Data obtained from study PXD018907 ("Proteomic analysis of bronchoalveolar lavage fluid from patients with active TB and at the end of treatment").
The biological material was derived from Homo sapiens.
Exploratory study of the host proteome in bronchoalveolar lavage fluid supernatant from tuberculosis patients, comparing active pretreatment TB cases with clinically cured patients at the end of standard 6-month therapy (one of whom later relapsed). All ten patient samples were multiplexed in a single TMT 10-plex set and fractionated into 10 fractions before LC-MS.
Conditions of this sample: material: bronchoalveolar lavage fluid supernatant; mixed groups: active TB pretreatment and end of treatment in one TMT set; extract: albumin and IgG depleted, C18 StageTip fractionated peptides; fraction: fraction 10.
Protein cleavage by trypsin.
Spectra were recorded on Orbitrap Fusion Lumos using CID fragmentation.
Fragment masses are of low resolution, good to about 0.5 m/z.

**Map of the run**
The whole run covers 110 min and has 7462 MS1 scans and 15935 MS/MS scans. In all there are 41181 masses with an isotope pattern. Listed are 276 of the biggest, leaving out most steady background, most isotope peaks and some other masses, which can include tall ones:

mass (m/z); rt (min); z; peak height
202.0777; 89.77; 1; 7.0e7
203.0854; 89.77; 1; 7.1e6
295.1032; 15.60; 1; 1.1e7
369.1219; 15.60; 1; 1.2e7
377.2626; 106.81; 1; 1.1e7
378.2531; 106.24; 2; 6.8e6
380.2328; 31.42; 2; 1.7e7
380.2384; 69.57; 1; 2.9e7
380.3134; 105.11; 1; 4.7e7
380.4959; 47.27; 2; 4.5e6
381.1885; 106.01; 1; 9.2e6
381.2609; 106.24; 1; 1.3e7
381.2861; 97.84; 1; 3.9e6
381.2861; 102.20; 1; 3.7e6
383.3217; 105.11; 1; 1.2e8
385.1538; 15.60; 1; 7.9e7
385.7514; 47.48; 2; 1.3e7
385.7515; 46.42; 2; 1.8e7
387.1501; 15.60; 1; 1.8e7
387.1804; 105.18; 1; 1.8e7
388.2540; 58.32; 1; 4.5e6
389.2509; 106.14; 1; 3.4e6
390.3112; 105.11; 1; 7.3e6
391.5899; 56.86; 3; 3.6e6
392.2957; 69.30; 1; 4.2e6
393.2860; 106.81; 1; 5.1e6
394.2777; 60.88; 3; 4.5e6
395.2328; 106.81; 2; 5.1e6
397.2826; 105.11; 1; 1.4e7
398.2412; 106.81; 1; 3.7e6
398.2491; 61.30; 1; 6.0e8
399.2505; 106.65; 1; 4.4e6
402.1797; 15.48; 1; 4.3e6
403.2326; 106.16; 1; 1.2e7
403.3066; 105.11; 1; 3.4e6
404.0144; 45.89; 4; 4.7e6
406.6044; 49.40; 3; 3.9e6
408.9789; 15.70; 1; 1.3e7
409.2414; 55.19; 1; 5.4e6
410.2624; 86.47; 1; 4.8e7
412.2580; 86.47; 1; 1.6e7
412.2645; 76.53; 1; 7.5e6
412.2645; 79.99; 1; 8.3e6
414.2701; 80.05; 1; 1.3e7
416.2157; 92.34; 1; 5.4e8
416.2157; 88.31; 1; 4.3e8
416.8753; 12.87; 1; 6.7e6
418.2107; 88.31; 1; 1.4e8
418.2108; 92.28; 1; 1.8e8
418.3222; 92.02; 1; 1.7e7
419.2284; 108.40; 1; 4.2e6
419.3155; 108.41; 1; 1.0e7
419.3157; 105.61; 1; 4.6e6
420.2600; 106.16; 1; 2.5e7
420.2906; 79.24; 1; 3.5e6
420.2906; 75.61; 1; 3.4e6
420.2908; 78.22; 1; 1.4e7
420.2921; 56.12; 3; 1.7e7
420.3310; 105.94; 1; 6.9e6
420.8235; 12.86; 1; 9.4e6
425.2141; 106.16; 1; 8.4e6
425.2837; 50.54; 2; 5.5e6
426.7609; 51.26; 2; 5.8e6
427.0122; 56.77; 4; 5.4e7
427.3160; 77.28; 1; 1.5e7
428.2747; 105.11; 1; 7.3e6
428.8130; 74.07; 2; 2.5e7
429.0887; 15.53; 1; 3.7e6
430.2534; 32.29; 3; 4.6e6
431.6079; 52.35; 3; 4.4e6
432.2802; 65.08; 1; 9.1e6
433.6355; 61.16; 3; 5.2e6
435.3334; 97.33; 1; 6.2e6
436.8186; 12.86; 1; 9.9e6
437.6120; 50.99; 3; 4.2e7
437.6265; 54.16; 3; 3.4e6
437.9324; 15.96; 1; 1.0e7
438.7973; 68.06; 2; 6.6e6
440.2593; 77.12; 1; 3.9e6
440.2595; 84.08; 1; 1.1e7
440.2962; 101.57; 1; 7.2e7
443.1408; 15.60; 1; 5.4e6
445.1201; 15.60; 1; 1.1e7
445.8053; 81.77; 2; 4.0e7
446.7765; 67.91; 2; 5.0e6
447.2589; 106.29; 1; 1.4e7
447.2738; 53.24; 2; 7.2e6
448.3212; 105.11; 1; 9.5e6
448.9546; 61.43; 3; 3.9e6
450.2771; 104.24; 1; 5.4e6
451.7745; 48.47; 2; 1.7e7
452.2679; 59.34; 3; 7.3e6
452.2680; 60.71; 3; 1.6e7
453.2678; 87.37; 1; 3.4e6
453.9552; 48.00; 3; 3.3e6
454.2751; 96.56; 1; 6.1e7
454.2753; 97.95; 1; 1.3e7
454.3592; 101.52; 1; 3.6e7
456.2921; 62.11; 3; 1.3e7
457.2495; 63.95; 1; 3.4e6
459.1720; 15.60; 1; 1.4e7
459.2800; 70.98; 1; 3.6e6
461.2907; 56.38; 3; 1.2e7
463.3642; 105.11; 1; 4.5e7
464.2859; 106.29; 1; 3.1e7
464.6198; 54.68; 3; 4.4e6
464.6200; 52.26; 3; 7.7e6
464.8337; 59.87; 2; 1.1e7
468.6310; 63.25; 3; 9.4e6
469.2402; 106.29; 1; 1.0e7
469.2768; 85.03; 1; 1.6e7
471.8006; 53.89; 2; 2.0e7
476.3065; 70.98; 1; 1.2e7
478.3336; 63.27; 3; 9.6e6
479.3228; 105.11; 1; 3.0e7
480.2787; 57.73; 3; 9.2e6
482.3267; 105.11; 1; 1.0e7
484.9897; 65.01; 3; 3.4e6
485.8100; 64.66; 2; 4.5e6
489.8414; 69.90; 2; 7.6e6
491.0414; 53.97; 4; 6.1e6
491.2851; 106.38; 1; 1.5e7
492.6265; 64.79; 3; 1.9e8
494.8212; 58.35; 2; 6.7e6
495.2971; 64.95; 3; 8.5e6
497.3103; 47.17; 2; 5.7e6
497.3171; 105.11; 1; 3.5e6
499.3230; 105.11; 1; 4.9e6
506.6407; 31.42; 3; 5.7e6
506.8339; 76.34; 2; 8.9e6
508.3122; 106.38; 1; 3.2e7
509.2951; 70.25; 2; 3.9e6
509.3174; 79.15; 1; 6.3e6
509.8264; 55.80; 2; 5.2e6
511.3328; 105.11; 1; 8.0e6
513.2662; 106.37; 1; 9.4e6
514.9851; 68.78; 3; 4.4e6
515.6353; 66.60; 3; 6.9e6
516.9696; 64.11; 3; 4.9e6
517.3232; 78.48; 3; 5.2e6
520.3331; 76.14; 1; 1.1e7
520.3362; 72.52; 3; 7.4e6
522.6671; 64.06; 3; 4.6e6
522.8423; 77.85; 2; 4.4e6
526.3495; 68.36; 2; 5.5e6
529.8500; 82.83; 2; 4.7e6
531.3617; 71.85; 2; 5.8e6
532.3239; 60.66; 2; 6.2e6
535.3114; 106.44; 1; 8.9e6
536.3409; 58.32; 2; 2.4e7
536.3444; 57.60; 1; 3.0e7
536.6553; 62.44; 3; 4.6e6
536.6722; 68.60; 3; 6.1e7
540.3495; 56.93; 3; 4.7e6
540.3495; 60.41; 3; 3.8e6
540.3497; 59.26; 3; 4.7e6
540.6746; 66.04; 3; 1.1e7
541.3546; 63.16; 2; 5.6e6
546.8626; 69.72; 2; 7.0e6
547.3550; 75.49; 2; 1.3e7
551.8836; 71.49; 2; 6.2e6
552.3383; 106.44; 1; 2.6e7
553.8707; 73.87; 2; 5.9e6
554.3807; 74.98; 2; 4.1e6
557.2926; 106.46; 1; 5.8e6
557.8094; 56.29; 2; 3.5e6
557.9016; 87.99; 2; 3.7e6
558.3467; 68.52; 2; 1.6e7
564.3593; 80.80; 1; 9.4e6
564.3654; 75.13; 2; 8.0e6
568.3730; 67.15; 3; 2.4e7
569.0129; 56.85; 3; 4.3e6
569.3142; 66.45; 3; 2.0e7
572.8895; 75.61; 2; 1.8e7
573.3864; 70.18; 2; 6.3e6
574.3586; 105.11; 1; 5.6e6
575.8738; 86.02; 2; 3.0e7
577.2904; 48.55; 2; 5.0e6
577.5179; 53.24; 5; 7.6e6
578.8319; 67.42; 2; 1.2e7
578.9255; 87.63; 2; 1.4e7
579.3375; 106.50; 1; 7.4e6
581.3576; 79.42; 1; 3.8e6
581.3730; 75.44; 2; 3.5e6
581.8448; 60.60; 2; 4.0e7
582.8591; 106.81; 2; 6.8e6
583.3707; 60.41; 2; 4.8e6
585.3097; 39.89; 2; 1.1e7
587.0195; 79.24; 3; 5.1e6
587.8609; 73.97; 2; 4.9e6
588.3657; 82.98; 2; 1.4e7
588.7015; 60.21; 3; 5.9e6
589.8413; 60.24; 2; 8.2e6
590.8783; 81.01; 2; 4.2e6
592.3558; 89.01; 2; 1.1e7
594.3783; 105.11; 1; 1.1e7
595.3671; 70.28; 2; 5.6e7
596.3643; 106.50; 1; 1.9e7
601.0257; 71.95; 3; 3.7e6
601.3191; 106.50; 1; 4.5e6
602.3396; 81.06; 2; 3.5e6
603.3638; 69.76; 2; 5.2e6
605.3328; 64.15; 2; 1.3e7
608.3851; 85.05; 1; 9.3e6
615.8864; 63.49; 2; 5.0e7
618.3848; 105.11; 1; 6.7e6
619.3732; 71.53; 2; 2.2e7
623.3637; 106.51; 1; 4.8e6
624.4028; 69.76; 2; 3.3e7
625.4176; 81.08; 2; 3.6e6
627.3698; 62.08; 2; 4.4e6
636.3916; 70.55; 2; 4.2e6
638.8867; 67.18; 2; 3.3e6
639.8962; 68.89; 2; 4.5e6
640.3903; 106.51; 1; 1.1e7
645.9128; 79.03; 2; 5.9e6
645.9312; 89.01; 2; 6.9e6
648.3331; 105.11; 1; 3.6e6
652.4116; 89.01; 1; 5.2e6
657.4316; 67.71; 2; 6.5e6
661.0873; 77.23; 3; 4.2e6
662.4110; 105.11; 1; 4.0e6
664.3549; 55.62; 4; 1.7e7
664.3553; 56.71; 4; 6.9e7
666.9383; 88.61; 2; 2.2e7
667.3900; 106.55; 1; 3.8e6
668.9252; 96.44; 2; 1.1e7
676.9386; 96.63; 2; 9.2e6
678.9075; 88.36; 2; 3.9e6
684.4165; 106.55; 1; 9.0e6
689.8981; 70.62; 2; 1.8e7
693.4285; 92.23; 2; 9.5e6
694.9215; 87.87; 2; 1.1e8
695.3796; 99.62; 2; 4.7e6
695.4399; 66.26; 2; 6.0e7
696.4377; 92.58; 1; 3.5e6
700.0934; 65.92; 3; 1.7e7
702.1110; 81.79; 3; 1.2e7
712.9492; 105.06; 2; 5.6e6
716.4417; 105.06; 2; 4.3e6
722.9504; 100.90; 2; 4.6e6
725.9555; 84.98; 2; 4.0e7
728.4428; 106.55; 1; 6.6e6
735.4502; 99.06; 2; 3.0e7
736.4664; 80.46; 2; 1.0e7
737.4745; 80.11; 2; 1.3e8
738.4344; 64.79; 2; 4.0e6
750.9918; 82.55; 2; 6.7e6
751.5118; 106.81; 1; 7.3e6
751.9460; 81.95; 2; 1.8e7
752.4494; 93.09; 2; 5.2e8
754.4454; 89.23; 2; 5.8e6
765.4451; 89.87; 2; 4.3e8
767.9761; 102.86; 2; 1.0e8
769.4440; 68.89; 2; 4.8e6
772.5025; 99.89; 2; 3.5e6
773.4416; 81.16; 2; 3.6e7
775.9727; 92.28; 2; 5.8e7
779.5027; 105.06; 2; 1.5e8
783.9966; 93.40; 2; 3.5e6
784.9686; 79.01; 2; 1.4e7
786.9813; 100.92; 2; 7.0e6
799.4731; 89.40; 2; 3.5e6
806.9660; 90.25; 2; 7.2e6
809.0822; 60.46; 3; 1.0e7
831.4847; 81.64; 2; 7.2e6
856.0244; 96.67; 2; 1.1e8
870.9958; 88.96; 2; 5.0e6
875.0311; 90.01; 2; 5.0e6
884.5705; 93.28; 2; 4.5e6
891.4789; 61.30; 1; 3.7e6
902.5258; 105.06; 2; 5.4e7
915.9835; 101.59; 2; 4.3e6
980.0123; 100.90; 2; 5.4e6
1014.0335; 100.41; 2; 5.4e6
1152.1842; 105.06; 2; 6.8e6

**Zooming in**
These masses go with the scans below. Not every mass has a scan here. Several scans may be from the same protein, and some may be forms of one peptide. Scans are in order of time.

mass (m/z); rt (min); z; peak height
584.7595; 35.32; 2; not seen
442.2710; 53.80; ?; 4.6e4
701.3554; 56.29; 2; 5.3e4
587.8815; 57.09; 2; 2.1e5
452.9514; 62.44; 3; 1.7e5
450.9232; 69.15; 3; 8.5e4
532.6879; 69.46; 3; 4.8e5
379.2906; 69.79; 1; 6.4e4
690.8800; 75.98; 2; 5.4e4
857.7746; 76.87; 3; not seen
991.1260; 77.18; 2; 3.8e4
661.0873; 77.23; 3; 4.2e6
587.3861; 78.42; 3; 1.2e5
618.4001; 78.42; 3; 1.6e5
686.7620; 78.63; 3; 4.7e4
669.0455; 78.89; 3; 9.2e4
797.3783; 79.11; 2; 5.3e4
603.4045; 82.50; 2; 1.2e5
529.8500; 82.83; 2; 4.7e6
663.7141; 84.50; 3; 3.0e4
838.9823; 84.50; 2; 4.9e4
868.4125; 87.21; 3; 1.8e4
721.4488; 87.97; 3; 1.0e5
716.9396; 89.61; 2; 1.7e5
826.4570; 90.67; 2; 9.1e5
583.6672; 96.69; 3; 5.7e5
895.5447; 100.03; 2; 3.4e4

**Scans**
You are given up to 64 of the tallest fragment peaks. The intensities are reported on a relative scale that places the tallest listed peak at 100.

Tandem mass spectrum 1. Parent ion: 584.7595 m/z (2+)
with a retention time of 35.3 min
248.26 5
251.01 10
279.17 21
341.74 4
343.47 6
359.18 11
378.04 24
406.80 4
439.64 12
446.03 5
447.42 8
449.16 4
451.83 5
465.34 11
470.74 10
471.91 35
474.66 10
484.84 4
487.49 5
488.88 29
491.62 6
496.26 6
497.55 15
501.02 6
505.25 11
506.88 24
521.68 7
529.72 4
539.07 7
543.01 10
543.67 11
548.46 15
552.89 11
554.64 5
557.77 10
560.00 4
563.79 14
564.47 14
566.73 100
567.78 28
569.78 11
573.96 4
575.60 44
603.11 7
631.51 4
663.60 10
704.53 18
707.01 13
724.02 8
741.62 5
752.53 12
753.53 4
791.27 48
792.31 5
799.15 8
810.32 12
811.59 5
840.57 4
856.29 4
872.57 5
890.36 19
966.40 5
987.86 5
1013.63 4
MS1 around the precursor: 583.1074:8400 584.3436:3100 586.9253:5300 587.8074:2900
Fragment annotation: none
Candidate peptides: no confident match

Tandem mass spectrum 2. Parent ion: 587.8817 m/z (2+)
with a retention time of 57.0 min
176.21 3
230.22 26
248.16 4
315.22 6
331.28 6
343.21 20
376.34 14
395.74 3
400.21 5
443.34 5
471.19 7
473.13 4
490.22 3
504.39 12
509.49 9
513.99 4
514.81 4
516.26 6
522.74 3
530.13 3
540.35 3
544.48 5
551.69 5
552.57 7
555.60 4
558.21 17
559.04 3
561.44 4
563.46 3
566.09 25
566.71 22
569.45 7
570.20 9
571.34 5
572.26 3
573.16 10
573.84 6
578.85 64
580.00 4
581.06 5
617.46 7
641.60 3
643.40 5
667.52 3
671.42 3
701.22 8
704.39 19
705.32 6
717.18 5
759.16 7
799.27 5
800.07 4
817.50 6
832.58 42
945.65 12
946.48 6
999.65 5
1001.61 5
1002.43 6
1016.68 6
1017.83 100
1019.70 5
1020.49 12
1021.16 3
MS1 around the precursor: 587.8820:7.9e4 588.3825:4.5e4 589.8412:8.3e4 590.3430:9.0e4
Fragment annotation:
y1 +K[+229.1629] 376.34
y2 +Q 504.39
y3 +L 617.46
y4 +S 704.39
y6 +GA 832.58
b1 +[+229.1629]-L 343.21
b2 +G 400.21
b3 +A 471.19
b4 +S 558.21
b5 +L 671.42
b4-H2O 540.35
a1 315.22
a3 443.34
prec-H2O++ 578.85
b4 isotope 559.04
y4 isotope 705.32
Candidate peptides: {"[+229.1629]-LGASLQK[+229.1629]": "firm, 99%"}
Source protein: Mucin-5B (MUC5B, Q9HC84)

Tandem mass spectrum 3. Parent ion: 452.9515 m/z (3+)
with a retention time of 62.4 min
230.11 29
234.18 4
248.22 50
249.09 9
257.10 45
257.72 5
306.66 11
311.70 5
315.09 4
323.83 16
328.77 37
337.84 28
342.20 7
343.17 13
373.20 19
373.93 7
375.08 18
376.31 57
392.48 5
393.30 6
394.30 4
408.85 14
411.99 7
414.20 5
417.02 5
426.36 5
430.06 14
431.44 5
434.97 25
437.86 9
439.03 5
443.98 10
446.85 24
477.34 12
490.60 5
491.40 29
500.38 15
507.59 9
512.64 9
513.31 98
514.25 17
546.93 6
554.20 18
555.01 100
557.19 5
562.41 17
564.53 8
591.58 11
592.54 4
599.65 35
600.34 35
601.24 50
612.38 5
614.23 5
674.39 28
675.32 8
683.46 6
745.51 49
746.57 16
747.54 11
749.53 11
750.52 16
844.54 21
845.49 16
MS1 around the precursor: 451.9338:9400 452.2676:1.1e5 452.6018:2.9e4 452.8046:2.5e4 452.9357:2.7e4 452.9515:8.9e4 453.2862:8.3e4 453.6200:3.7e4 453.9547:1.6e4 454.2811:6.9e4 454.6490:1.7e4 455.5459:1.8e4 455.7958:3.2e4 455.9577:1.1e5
Fragment annotation:
y1 +K[+229.1629] 376.31
y2 +T 477.34
y4 +HM 745.51
y4++ 373.20
y5++ +A 408.85
b1 +[+229.1629]-L 343.17
b4 +VVA 612.38
b4++ 306.66
b5 +H 749.53
b7++ +MT 491.40
a3 513.31
y4 isotope 746.57
Candidate peptides: {"[+229.1629]-LVVAHMTK[+229.1629]": "good, 90%"}
Source protein: Choline/ethanolaminephosphotransferase 1 (CEPT1, Q9Y6K0) (or a close relative)

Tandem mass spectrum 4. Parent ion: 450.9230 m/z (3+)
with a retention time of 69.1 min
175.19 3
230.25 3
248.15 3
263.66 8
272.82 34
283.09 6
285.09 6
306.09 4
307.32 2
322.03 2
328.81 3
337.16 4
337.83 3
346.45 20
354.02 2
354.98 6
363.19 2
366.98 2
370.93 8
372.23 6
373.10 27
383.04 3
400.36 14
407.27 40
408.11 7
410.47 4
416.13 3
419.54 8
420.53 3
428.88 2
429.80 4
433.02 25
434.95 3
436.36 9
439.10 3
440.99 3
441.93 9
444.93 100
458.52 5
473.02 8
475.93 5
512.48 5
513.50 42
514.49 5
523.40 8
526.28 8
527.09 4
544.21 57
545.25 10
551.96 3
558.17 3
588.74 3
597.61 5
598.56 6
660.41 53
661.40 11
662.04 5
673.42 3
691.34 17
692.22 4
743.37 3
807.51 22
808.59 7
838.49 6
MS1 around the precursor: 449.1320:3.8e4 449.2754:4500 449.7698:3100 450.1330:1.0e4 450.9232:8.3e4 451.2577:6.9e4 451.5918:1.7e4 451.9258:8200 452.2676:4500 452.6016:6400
Fragment annotation:
y1 +R 175.19
y3 +TM 407.27
y4 +H 544.21
y4++ 272.82
y5 +F 691.34
y5++ 346.45
y6 +F 838.49
y6++ 419.54
b2 +[+229.1629]-AV 400.36
b3 +L 513.50
b4 +F 660.41
b5 +F 807.51
b6++ +H 473.02
b7++ +T 523.40
y8++ or y4-H2O 526.28
prec-H2O+++ 444.93
y3 isotope 408.11
b3 isotope 514.49
y4 isotope 545.25
b4 isotope 661.40
y5 isotope 692.22
b5 isotope 808.59
Candidate peptides: {"[+229.1629]-AVLFFHTMR": "firm, 99%"}
Source protein: Transketolase (TKT, P29401)

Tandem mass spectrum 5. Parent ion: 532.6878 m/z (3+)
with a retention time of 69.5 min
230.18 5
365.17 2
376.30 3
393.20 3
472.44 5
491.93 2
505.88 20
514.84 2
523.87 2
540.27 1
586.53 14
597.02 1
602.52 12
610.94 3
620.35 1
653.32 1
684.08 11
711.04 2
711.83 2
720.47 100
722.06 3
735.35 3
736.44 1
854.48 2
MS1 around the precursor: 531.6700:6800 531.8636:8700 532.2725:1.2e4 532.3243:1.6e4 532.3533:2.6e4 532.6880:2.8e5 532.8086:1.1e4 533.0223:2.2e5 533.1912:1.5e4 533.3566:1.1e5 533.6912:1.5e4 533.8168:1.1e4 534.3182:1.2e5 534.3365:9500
Fragment annotation:
y1 +K[+229.1629] 376.30
y3 +PL 586.53
y6++ +FIK[+229.1629] 602.52
b1 +[+229.1629]-Y 393.20
b2 +F 540.27
b3 +I 653.32
b4++ +K[+229.1629] 505.88
b6++ +PL 610.94
a1 365.17
Candidate peptides: {"[+229.1629]-YFIK[+229.1629]PLK[+229.1629]": "firm, 99%"}
Source protein: Fibrinogen gamma chain (FGG, P02679)

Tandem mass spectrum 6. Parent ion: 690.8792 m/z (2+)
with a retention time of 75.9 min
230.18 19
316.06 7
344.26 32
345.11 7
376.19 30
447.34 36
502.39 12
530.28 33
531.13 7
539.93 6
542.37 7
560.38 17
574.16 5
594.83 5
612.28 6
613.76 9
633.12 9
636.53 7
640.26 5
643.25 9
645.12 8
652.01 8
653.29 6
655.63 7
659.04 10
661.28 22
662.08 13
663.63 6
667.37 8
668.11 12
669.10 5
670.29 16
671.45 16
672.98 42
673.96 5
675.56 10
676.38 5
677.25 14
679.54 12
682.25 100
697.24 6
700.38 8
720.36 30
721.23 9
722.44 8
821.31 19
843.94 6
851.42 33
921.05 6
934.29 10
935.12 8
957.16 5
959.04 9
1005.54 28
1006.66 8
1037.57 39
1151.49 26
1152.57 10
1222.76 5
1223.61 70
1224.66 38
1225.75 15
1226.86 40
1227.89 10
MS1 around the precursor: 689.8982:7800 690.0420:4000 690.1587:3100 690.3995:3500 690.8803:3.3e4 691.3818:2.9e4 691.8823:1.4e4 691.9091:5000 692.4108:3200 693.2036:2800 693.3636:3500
Fragment annotation:
y1 +K[+229.1629] 376.19
y2 +A 447.34
y3 +L 560.38
y4 +C[+57.0215] 720.36
y5 +M 851.42
y6 +W 1037.57
b1 +[+229.1629]-N 344.26
b2 +W 530.28
b3 +M 661.28
b4 +C[+57.0215] 821.31
b5 +L 934.29
b6 +A 1005.54
y3-H2O 542.37
b3-H2O 643.25
a1 316.06
a2 502.39
prec-H2O++ 682.25
b2 isotope 531.13
y4 isotope 721.23
b6 isotope 1006.66
Candidate peptides: {"[+229.1629]-NWMC[+57.0215]LAK[+229.1629]": "firm, 99%"}
Source protein: Lysozyme C (LYZ, P61626)

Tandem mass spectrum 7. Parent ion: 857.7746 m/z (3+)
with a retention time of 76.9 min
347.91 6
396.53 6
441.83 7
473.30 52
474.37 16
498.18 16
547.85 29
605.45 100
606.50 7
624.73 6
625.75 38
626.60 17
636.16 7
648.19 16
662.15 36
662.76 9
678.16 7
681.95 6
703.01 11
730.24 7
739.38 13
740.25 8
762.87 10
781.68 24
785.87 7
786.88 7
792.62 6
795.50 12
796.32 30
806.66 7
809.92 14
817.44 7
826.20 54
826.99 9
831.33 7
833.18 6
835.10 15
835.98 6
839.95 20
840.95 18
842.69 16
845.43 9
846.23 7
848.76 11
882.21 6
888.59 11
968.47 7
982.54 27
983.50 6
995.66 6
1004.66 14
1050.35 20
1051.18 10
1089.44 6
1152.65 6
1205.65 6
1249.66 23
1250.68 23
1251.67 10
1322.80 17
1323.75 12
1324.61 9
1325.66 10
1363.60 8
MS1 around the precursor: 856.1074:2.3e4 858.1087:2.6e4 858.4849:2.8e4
Fragment annotation:
y2 +PK[+229.1629] 473.30
y4 +C[+57.0215]Y 796.32
y6 +EG 982.54
y8 +GL 1152.65
y9 +P 1249.66
y9++ 625.75
y10++ +L 681.95
y13++ +LVD 845.43
b6++ 441.83
b7 +L 995.66
b7++ 498.18
b8++ +V 547.85
b9++ +D 605.45
b10 +L 1322.80
b10++ 662.15
b13++ +PGL 795.50
b15++ +EG 888.59
b16++ +C[+57.0215] 968.47
b17++ +Y 1050.35
y2 isotope 474.37
y6 isotope 983.50
b10 isotope 1323.75
Candidate peptides: {"[+229.1629]-NPSGHC[+57.0215]LVDLPGLEGC[+57.0215]YPK[+229.1629]": "firm, 99%"}
Source protein: Mucin-5B (MUC5B, Q9HC84)

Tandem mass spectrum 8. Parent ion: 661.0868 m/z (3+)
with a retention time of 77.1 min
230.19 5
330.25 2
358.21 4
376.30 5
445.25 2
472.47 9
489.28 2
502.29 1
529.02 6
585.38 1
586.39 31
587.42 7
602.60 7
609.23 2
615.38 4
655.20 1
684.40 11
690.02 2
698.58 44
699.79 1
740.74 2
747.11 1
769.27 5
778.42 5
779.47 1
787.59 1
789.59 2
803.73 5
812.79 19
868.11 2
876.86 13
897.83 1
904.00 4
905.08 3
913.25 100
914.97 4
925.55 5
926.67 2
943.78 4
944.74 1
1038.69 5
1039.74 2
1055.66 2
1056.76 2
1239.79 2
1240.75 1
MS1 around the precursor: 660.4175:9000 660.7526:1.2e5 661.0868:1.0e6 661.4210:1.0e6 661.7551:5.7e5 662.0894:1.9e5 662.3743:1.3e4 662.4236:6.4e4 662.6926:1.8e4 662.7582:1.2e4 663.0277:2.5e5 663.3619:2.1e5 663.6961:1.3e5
Compared with scan 5, this peptide measures about 385.20 Da heavier. The peaks in common include scan 5's y1, y3 and y6++. Shifted by that mass, divided by the ion's charge: that scan's b1 to 778.42 (b5 here), b2 to 925.55 (b6 here), b3 to 1038.69 (b7 here), b4++ to 698.58 (b8++ here).
Fragment annotation:
y1 +K[+229.1629] 376.30
y3 +PL 586.39
y4 +K[+229.1629] 943.78
y4++ 472.47
y5 +I 1056.76
y5++ 529.02
y6++ +F 602.60
y7++ +Y 684.40
y9++ +GL 769.27
y10++ +S 812.79
b1 +[+229.1629]-Q 358.21
b2 +S 445.25
b3 +G 502.29
b4 +L 615.38
b5 +Y 778.42
b6 +F 925.55
b7 +I 1038.69
b8++ +K[+229.1629] 698.58
b5 isotope 779.47
y4 isotope 944.74
Candidate peptides: {"[+229.1629]-QSGLYFIK[+229.1629]PLK[+229.1629]": "firm, 99%"}
Source protein: Fibrinogen gamma chain (FGG, P02679)

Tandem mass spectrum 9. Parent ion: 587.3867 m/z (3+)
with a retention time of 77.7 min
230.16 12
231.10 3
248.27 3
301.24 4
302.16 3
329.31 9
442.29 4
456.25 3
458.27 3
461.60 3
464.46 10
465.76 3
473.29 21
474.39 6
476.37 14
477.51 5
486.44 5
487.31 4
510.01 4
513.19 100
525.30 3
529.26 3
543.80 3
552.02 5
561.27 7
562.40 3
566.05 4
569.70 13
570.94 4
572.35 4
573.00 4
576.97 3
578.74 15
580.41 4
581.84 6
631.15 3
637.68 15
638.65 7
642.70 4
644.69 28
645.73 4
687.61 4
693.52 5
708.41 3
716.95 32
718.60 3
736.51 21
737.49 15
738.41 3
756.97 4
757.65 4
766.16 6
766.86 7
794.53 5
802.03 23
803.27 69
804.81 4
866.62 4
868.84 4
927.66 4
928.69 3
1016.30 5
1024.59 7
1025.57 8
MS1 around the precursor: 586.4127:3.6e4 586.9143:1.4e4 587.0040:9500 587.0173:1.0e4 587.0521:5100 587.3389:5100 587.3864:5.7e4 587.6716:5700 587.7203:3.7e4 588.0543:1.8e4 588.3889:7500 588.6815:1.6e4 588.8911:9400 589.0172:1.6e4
Fragment annotation:
y2 +PK[+229.1629] 473.29
y4 +PK[+229.1629] 927.66
y4++ 464.46
y5++ +P 513.19
y8++ +FLF 716.95
b1 +[+229.1629]-V 329.31
b2 +F 476.37
b4 +LF 736.51
b7++ +PPK[+229.1629] 644.69
a1 301.24
y2 isotope 474.39
b2 isotope 477.51
Candidate peptides: {"[+229.1629]-VFLFPPK[+229.1629]PK[+229.1629]": "good, 85%", "[+229.1629]-VFIFPPK[+229.1629]PK[+229.1629]": "speculative, 10%"}
These differ only by I and L, which have the same mass.
Source protein: Immunoglobulin gamma-1 heavy chain (P0DOX5) (or a close relative)

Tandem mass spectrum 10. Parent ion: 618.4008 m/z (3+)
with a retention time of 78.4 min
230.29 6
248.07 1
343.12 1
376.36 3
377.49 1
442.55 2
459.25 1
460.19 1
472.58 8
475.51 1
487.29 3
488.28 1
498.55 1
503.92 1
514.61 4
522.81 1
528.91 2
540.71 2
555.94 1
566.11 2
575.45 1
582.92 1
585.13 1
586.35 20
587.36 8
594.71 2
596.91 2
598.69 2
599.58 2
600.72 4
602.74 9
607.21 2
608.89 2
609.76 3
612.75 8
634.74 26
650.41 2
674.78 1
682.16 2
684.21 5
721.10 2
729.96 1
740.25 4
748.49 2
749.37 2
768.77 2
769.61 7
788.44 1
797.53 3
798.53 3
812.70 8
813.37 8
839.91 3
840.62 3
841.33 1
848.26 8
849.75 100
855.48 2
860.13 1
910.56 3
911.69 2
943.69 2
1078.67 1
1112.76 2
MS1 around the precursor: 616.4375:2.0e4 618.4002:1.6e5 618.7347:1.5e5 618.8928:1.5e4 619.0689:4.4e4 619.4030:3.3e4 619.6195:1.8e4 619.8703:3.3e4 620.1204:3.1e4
Against scan 8, the neutral mass is about 128.06 Da lighter. The peaks in common include scan 8's y1, y3, y4, y5++, y6++ and y7++. Moved by the same mass, divided by the ion's charge: scan 8's b4 to 487.29 (b3 here), b6 to 797.53 (b5 here), b7 to 910.56 (b6 here), b8++ to 634.74 (b7++ here).
Fragment annotation:
y1 +K[+229.1629] 376.36
y3 +PL 586.35
y4 +K[+229.1629] 943.69
y5++ +I 528.91
y6++ +F 602.74
y7++ +Y 684.21
b3 +[+229.1629]-SGL 487.29
b5 +YF 797.53
b6 +I 910.56
b7++ +K[+229.1629] 634.74
y1 isotope 377.49
b3 isotope 488.28
y3 isotope 587.36
b6 isotope 911.69
Candidate peptides: {"[+229.1629]-SGLYFIK[+229.1629]PLK[+229.1629]": "firm, 99%"}
Source protein: Fibrinogen gamma chain (FGG, P02679)

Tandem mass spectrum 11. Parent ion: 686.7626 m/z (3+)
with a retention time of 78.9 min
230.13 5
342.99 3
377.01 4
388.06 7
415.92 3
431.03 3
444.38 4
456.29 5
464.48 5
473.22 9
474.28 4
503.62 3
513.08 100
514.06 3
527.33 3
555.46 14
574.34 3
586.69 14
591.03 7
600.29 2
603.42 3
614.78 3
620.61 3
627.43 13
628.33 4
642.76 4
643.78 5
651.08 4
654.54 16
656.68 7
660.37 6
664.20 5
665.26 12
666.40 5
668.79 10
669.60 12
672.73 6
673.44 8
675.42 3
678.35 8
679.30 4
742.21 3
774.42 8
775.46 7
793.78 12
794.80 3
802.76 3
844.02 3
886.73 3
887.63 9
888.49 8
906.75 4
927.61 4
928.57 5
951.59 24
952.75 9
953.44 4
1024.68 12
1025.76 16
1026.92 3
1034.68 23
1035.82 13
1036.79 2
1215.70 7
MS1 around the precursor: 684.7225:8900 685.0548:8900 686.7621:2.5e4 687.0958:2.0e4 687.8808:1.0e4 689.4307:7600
Compared with scan 9, the neutral mass is about 298.13 Da heavier. Shared peaks include scan 9's y2, y4 and y5++. Moved by the same mass, divided by the ion's charge: scan 9's b1 to 627.43 (b5 here), b2 to 774.42 (b6 here), b4 to 1034.68 (b8 here), b7++ to 793.78 (b11++ here).
Fragment annotation:
y2 +PK[+229.1629] 473.22
y4 +PK[+229.1629] 927.61
y5 +P 1024.68
y5++ 513.08
y6++ +F 586.69
y12++ 886.73
b5 627.43
b6 +F 774.42
b7 +L 887.63
b7++ 444.38
b8 +F 1034.68
b11++ +PPK[+229.1629] 793.78
y2-NH3 456.29
b5 isotope 628.33
b8 isotope 1035.82
Candidate peptides: {"[+229.1629]-GGPSVFLFPPK[+229.1629]PK[+229.1629]": "good, 90%", "[+229.1629]-GGPSVFIFPPK[+229.1629]PK[+229.1629]": "speculative, 10%"}
These differ only by I and L, which have the same mass.
Source protein: Immunoglobulin gamma-1 heavy chain (P0DOX5) (or a close relative)

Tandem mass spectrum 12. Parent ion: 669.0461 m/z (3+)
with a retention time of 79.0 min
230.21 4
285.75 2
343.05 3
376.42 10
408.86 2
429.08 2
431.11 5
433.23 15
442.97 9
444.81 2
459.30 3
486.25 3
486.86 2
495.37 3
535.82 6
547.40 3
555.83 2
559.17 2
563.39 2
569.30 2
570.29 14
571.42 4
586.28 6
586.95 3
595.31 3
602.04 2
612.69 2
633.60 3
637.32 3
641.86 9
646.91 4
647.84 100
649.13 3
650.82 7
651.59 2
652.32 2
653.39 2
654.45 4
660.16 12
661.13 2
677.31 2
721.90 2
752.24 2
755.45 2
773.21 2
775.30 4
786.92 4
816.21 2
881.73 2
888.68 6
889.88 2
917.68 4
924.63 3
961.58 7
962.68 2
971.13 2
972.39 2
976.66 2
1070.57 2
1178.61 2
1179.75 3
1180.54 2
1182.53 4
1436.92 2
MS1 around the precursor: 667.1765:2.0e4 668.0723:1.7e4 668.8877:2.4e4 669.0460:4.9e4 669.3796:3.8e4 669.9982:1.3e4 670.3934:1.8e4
Fragment annotation:
y1 +K[+229.1629] 376.42
y2 +G 433.23
y3 +H 570.29
y3++ 285.75
y6 +TM[+15.9949]V 917.68
y6++ 459.30
b3 +[+229.1629]-SMD 563.39
b5 +IV 775.30
b6 +L 888.68
b7++ +T 495.37
b9++ +VT 595.31
b12++ +M[+15.9949]VH 786.92
b8-H2O 1070.57
b8-H2O++ 535.82
b10-H2O++ 660.16
y3 isotope 571.42
b6 isotope 889.88
Candidate peptides: {"[+229.1629]-SMDIVLTVTM[+15.9949]VHGK[+229.1629]": "firm, 99%"}
Source protein: Mucin-5B (MUC5B, Q9HC84)

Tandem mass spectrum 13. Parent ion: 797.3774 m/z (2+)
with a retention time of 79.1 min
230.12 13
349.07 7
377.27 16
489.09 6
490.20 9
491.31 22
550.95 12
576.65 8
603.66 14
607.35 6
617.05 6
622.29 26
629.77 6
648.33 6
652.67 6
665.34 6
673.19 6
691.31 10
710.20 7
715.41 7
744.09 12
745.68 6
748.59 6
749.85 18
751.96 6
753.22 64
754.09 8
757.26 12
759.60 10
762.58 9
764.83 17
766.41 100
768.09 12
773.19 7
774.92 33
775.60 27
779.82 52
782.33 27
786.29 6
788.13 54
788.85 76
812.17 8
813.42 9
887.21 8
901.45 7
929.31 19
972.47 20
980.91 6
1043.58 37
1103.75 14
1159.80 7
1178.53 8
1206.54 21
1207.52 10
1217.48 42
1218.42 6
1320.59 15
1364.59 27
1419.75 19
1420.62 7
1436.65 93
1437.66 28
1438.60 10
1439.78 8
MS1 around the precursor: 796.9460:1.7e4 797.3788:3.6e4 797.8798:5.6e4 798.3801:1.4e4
Fragment annotation:
y5 665.34
y7 +C[+57.0215]F 972.47
y9 +NM 1217.48
b1 +[+229.1629]-F 377.27
b2 +N 491.31
b3 +M 622.29
b4 +C[+57.0215] 782.33
b5 +F 929.31
b6 +N 1043.58
b7 +Y 1206.54
b8 +N 1320.59
b9 +V 1419.75
y5-NH3 648.33
a5 901.45
a7 1178.53
prec-H2O++ 788.85
b7 isotope 1207.52
y9 isotope 1218.42
b9 isotope 1420.62
Candidate peptides: {"[+229.1629]-FNMC[+57.0215]FNYNVR": "firm, 99%"}
Source protein: Mucin-5B (MUC5B, Q9HC84)

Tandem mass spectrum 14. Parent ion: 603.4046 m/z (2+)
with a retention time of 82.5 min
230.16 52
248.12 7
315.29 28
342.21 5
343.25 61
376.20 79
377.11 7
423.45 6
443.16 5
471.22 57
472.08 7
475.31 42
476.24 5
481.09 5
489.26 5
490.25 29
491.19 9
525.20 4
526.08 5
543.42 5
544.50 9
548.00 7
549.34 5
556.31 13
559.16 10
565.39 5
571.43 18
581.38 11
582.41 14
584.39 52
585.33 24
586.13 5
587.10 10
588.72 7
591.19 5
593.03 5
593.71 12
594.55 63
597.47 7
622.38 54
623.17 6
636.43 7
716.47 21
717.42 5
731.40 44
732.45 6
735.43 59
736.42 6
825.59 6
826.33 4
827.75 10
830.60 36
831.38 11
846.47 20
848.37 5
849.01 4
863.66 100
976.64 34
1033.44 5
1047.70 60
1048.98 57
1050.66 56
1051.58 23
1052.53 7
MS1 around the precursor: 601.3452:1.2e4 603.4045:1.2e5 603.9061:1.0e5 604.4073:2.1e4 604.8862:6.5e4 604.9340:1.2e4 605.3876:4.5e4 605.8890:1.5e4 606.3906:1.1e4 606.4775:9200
Fragment annotation:
y1 +K[+229.1629] 376.20
y2 +V 475.31
y3 +F 622.38
y4 +L 735.43
b3 +[+229.1629]-GAL 471.22
b4 +L 584.39
b5 +F 731.40
b6 +V 830.60
a4 556.31
prec-H2O++ 594.55
y1 isotope 377.11
b3 isotope 472.08
y2 isotope 476.24
b4 isotope 585.33
b5 isotope 732.45
y4 isotope 736.42
Candidate peptides: {"[+229.1629]-GALLFVK[+229.1629]": "firm, 98%"}
Source protein: Trafficking protein particle complex subunit 5 (TRAPPC5, Q8IUR0)

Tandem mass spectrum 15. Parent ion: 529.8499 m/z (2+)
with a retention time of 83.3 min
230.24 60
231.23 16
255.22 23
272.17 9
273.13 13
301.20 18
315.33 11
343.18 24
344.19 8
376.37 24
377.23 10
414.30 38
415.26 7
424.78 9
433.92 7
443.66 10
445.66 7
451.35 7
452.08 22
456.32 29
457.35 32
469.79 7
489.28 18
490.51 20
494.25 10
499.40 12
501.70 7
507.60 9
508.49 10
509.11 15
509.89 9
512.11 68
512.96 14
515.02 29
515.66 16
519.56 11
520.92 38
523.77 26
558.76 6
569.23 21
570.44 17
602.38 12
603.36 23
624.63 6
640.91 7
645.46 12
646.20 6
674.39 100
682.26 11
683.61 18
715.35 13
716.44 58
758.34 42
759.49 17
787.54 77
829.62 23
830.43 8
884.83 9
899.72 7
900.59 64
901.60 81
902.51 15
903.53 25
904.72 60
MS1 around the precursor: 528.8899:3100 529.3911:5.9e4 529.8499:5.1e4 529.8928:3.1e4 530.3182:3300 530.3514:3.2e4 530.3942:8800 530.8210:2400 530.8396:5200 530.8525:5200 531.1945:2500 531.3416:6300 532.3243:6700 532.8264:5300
Fragment annotation:
y2 +PR 272.17
y5 +IAF 603.36
y6 +I 716.44
b1 +[+229.1629]-I 343.18
b2 +I 456.32
b5 +IAF 787.54
a1 315.33
prec-H2O++ 520.92
Candidate peptides: {"[+229.1629]-IIIAFPR": "good, 85%"}
Source protein: Nuclear pore complex-interacting protein family member B2 (NPIPB2, A6NJ64)

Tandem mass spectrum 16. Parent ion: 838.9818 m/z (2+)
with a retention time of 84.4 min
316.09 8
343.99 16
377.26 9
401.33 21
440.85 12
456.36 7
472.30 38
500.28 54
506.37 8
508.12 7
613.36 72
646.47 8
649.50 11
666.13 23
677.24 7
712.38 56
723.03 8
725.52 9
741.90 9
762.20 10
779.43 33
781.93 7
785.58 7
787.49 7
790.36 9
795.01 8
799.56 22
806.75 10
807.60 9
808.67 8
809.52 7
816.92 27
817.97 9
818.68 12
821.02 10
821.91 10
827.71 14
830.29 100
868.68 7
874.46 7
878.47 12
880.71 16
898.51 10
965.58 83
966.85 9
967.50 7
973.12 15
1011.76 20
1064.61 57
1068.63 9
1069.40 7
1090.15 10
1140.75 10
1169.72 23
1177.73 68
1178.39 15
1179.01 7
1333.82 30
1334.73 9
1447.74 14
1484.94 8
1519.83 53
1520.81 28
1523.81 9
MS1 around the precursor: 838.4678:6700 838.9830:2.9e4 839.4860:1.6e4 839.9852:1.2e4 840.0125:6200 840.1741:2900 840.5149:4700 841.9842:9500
Fragment annotation:
y4 508.12
y7 +LGT 779.43
y8 +V 878.47
y9 +S 965.58
y10 +V 1064.61
y11 +L 1177.73
y13 +GV 1333.82
b2 +[+229.1629]-NG 401.33
b3 +V 500.28
b4 +L 613.36
b5 +V 712.38
b6 +S 799.56
b7 +V 898.51
b8 +L 1011.76
b9 +G 1068.63
b10 +T 1169.72
b13-H2O 1484.94
a3 472.30
prec-H2O++ 830.29
y13 isotope 1334.73
Candidate peptides: {"[+229.1629]-NGVLVSVLGTTTMR": "firm, 99%"}
Source protein: Mucin-5B (MUC5B, Q9HC84)

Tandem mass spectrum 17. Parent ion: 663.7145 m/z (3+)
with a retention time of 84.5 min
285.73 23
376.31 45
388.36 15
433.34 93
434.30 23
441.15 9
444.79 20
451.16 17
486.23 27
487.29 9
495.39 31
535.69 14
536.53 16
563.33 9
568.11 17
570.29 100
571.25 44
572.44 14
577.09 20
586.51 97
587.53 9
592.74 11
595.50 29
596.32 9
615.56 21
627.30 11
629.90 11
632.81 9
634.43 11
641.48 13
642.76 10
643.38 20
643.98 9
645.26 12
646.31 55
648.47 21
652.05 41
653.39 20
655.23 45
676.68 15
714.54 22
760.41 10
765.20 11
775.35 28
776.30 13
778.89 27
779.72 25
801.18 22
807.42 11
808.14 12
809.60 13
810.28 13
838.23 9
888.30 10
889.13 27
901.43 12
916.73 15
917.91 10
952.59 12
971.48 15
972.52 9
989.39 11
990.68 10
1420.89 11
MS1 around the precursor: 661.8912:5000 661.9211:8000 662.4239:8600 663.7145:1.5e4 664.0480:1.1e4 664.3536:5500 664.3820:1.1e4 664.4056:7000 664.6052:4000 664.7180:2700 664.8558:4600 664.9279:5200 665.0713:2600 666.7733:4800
Compared with scan 12, the neutral mass is about 15.99 Da lighter. Shared peaks include scan 12's b5, b6, b7++, b9++, y1, y2, y3 and y3++. Shifted by that mass, divided by the ion's charge: scan 12's b12++ to 778.89, y6 to 901.43.
Fragment annotation:
y1 +K[+229.1629] 376.31
y2 +G 433.34
y3 +H 570.29
y3++ 285.73
y6 +TMV 901.43
b3 +[+229.1629]-SMD 563.33
b5 +IV 775.35
b6 +L 888.30
b7 +T 989.39
b7++ 495.39
b9++ +VT 595.50
b12++ +MVH 778.89
b13++ +G 807.42
b7-H2O++ 486.23
b9-H2O++ 586.51
b10-H2O++ 652.05
y2 isotope 434.30
y3 isotope 571.25
b5 isotope 776.30
Candidate peptides: {"[+229.1629]-SMDIVLTVTMVHGK[+229.1629]": "firm, 99%"}
Source protein: Mucin-5B (MUC5B, Q9HC84)

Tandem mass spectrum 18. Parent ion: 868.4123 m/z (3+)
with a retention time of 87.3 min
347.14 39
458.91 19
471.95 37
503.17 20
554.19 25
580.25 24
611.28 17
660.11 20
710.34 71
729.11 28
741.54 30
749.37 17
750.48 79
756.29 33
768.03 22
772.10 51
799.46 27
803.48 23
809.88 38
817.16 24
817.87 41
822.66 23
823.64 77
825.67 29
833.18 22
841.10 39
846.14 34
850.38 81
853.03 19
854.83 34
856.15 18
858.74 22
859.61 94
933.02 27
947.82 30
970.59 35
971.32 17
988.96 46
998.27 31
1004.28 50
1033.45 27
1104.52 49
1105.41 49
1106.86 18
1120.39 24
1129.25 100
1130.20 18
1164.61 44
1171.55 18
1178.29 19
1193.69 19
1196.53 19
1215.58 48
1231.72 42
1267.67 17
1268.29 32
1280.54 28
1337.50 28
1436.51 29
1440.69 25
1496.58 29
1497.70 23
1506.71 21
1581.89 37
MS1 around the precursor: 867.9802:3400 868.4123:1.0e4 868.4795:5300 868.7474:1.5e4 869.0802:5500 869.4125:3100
Fragment annotation:
y3 +GDR 347.14
y6 +TFD 710.34
y7 +I 823.64
y8 +F 970.59
y10 +GH 1164.61
y13++ +YGD 750.48
b2 +[+229.1629]-LC[+57.0215] 503.17
b7 1033.45
b8 +A 1104.52
b9 +Y 1267.67
b12 +GDG 1496.58
b13++ +H 817.87
b15++ +FI 947.82
b16++ +T 998.27
b18++ +FD 1129.25
y13-H2O++ 741.54
b12 isotope 1497.70
Candidate peptides: {"[+229.1629]-LC[+57.0215]LGTC[+57.0215]VAYGDGHFITFDGDR": "firm, 99%"}
Source protein: Mucin-5B (MUC5B, Q9HC84)

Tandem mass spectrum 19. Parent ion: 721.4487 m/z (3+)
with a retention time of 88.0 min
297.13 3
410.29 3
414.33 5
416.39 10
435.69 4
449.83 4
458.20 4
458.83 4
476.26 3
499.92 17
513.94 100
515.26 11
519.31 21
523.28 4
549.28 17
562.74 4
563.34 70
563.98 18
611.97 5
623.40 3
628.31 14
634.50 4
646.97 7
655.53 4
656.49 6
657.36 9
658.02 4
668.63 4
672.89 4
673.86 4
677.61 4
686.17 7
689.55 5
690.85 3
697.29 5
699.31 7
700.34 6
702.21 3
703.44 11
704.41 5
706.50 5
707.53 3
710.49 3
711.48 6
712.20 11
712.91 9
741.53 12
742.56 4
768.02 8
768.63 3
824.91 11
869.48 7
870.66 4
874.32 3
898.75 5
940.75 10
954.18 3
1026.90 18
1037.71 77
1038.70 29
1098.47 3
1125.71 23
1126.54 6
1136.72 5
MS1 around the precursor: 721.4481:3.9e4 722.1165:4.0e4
Fragment annotation:
y4 416.39
y5 +V 515.26
y6 +L 628.31
y7 +L 741.53
y8 +Q 869.48
y9 +A 940.75
y10 +P 1037.71
y10++ 519.31
y11 +V 1136.72
y13++ +AQ 668.63
b7 898.75
b8++ +Q 513.94
b9 +V 1125.71
b9++ 563.34
b10++ +P 611.97
b12++ +AQ 711.48
b13++ +L 768.02
b14++ +L 824.91
y7 isotope 742.56
y8 isotope 870.66
y10 isotope 1038.70
b9 isotope 1126.54
Candidate peptides: {"[+229.1629]-RLTVGAAQVPAQLLVGALR": "firm, 99%"}
Source protein: Monocyte differentiation antigen CD14 (CD14, P08571)

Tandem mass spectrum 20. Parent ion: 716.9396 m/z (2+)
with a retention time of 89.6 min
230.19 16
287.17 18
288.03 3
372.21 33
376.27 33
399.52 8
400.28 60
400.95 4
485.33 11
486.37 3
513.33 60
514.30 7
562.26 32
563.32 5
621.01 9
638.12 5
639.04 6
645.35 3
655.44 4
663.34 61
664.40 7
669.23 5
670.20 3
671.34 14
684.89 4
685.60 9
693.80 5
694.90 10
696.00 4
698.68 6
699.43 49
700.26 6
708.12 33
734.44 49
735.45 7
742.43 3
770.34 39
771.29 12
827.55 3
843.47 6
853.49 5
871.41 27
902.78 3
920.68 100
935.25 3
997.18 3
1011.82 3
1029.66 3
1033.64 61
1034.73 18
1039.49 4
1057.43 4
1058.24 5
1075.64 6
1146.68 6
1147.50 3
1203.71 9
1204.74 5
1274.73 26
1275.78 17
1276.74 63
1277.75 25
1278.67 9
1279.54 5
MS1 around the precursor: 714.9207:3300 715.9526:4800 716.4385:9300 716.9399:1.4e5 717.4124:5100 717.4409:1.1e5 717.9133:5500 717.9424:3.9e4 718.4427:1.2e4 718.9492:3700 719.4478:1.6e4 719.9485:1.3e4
Fragment annotation:
y1 +K[+229.1629] 376.27
y2 +W 562.26
y3 +T 663.34
y4 +A 734.44
y5 +W 920.68
y6 +I 1033.64
y7 +I 1146.68
b1 +[+229.1629]-G 287.17
b2 +I 400.28
b3 +I 513.33
b4 +W 699.43
b5 +A 770.34
b6 +T 871.41
y3-H2O 645.35
b6-H2O 853.49
b7-H2O 1039.49
a2 372.21
a3 485.33
a4 671.34
a5 742.43
a6 843.47
a7 1029.66
prec-H2O++ 708.12
b3 isotope 514.30
y2 isotope 563.32
y3 isotope 664.40
b4 isotope 700.26
y4 isotope 735.45
b5 isotope 771.29
y6 isotope 1034.73
y7 isotope 1147.50
Candidate peptides: {"[+229.1629]-GIIWATWK[+229.1629]": "firm, 99%"}
Source protein: Fibrinogen gamma chain (FGG, P02679)

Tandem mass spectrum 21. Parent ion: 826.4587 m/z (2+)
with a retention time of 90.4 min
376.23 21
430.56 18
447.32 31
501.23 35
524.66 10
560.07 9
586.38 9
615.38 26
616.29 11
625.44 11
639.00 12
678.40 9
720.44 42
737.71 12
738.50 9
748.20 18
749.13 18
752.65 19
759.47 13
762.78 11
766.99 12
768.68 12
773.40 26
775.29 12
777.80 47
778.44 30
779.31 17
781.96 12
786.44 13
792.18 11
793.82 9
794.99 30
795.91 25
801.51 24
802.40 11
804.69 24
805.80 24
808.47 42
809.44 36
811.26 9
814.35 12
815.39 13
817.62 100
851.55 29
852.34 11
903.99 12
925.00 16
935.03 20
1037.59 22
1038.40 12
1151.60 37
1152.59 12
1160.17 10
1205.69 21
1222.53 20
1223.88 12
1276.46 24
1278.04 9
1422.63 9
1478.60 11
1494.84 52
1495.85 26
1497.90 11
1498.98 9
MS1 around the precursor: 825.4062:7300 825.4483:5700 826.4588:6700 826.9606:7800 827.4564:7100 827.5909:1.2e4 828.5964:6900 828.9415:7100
Against scan 6, the neutral mass is about 271.16 Da heavier. Shared peaks include that scan's y1, y2, y4, y5 and y6. Shifted by that mass: scan 6's b1 to 615.38 (b4 here), b2 to 801.51 (b5 here), b5 to 1205.69 (b8 here), b6 to 1276.46 (b9 here).
Fragment annotation:
y1 +K[+229.1629] 376.23
y2 +A 447.32
y4 +C[+57.0215]L 720.44
y5 +M 851.55
y6 +W 1037.59
y7 +N 1151.60
y8 +A 1222.53
b3 +[+229.1629]-SLA 501.23
b4 +N 615.38
b5 +W 801.51
b8 +MC[+57.0215]L 1205.69
b9 +A 1276.46
prec-H2O++ 817.62
b4 isotope 616.29
b5 isotope 802.40
y6 isotope 1038.40
y7 isotope 1152.59
Candidate peptides: {"[+229.1629]-SLANWMC[+57.0215]LAK[+229.1629]": "firm, 99%"}
Source protein: Lysozyme C (LYZ, P61626)

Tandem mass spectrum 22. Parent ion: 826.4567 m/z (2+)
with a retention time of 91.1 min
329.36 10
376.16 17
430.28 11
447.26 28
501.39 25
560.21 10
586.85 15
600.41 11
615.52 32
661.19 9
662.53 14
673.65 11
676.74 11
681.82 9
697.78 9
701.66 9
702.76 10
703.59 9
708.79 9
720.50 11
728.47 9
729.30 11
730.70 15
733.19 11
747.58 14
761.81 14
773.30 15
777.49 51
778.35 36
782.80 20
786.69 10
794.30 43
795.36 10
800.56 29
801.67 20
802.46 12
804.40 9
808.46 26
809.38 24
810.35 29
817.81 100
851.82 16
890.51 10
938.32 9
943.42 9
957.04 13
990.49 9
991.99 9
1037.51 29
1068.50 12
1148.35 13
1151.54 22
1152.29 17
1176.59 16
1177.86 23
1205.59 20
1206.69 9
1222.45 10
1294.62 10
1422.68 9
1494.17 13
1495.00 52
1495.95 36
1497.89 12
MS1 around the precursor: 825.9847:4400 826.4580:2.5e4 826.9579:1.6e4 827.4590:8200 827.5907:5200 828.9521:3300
Same precursor as scan 21. Recurring here: scan 21's b4, b8, y1, y2, y4, y6, y7 and y8.
Fragment annotation:
y1 +K[+229.1629] 376.16
y2 +A 447.26
y3 +L 560.21
y4 +C[+57.0215] 720.50
y6 +WM 1037.51
y7 +N 1151.54
y8 +A 1222.45
b2 +[+229.1629]-SL 430.28
b3 +A 501.39
b4 +N 615.52
b8 1205.59
prec-H2O++ 817.81
b8 isotope 1206.69
Candidate peptides: {"[+229.1629]-SLANWMC[+57.0215]LAK[+229.1629]": "firm, 99%"}
Source protein: Lysozyme C (LYZ, P61626)

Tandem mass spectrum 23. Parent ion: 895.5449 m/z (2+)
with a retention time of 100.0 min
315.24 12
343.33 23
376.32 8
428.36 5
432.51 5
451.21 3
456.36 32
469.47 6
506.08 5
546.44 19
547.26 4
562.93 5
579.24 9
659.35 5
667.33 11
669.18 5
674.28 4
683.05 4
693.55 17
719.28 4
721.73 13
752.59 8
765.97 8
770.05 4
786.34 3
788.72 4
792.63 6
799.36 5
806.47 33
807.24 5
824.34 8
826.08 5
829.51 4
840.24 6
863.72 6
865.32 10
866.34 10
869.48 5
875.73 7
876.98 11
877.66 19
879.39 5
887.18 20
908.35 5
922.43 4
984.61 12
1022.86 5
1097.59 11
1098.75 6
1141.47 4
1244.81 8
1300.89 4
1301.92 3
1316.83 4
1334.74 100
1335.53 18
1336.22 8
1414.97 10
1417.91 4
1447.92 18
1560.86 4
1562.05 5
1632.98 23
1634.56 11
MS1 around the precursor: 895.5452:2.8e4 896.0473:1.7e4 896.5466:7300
Fragment annotation:
y1 +K[+229.1629] 376.32
y3 +GL 546.44
y4 +F 693.55
y5 +I 806.47
y10 1334.74
y11 +L 1447.92
b1 +[+229.1629]-L 343.33
b2 +L 456.36
b6 869.48
b7 +D 984.61
b8 +I 1097.59
b9 +F 1244.81
b11 +GL 1414.97
y10-H2O 1316.83
a1 315.24
a2 428.36
y3 isotope 547.26
b8 isotope 1098.75
Candidate peptides: {"[+229.1629]-LLPTNTDIFGLK[+229.1629]": "firm, 99%"}
Source protein: BPI fold-containing family A member 2 (BPIFA2, Q96DR5)

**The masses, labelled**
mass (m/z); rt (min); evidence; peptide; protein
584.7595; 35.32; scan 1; unassigned; -
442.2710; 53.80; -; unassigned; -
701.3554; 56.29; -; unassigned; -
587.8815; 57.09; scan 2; [+229.1629]-LGASLQK[+229.1629]; MUC5B
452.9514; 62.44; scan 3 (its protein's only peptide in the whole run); [+229.1629]-LVVAHMTK[+229.1629]; CEPT1 (or a close relative) (rests on one peptide)
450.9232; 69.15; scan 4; [+229.1629]-AVLFFHTMR; TKT
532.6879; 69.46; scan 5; [+229.1629]-YFIK[+229.1629]PLK[+229.1629]; FGG
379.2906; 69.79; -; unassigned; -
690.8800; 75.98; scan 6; [+229.1629]-NWMC[+57.0215]LAK[+229.1629]; LYZ
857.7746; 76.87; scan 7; [+229.1629]-NPSGHC[+57.0215]LVDLPGLEGC[+57.0215]YPK[+229.1629]; MUC5B
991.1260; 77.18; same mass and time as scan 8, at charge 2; [+229.1629]-QSGLYFIK[+229.1629]PLK[+229.1629]; FGG
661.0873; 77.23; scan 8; [+229.1629]-QSGLYFIK[+229.1629]PLK[+229.1629]; FGG
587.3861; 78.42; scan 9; [+229.1629]-VFLFPPK[+229.1629]PK[+229.1629]; Immunoglobulin gamma-1 heavy chain (P0DOX5) (or a close relative)
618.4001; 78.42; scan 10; [+229.1629]-SGLYFIK[+229.1629]PLK[+229.1629]; FGG
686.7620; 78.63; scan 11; [+229.1629]-GGPSVFLFPPK[+229.1629]PK[+229.1629]; Immunoglobulin gamma-1 heavy chain (P0DOX5) (or a close relative)
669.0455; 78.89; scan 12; [+229.1629]-SMDIVLTVTM[+15.9949]VHGK[+229.1629]; MUC5B
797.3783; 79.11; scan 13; [+229.1629]-FNMC[+57.0215]FNYNVR; MUC5B
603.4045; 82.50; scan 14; [+229.1629]-GALLFVK[+229.1629]; TRAPPC5
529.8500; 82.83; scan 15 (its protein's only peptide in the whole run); [+229.1629]-IIIAFPR; NPIPB2 (rests on one peptide)
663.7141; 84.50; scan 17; [+229.1629]-SMDIVLTVTMVHGK[+229.1629]; MUC5B
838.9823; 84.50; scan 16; [+229.1629]-NGVLVSVLGTTTMR; MUC5B
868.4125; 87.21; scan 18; [+229.1629]-LC[+57.0215]LGTC[+57.0215]VAYGDGHFITFDGDR; MUC5B
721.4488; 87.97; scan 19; [+229.1629]-RLTVGAAQVPAQLLVGALR; CD14
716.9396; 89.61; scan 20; [+229.1629]-GIIWATWK[+229.1629]; FGG
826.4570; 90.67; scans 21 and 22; [+229.1629]-SLANWMC[+57.0215]LAK[+229.1629]; LYZ
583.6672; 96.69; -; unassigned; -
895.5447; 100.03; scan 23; [+229.1629]-LLPTNTDIFGLK[+229.1629]; BPIFA2

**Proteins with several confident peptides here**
- Scans 2, 7, 12, 13, 16, 17 and 18: 6 peptides of Mucin-5B (MUC5B, Q9HC84). These scans cover residues 784-790, 890-910, 1181-1199, 1866-1875, 5142-5155 and 5174-5187 of its 5762 residues.
- Scans 5, 8, 10 and 20: 4 peptides of Fibrinogen gamma chain (FGG, P02679). These scans cover residues 189-199 and 392-399 of its 453 residues.
- Scans 6, 21 and 22: 2 peptides of Lysozyme C (LYZ, P61626). These scans cover residues 42-51 of its 148 residues.
- Scans 9 and 11: 2 peptides of Immunoglobulin gamma-1 heavy chain (P0DOX5). These scans cover residues 238-250 of its 449 residues. Each could also come from a close relative.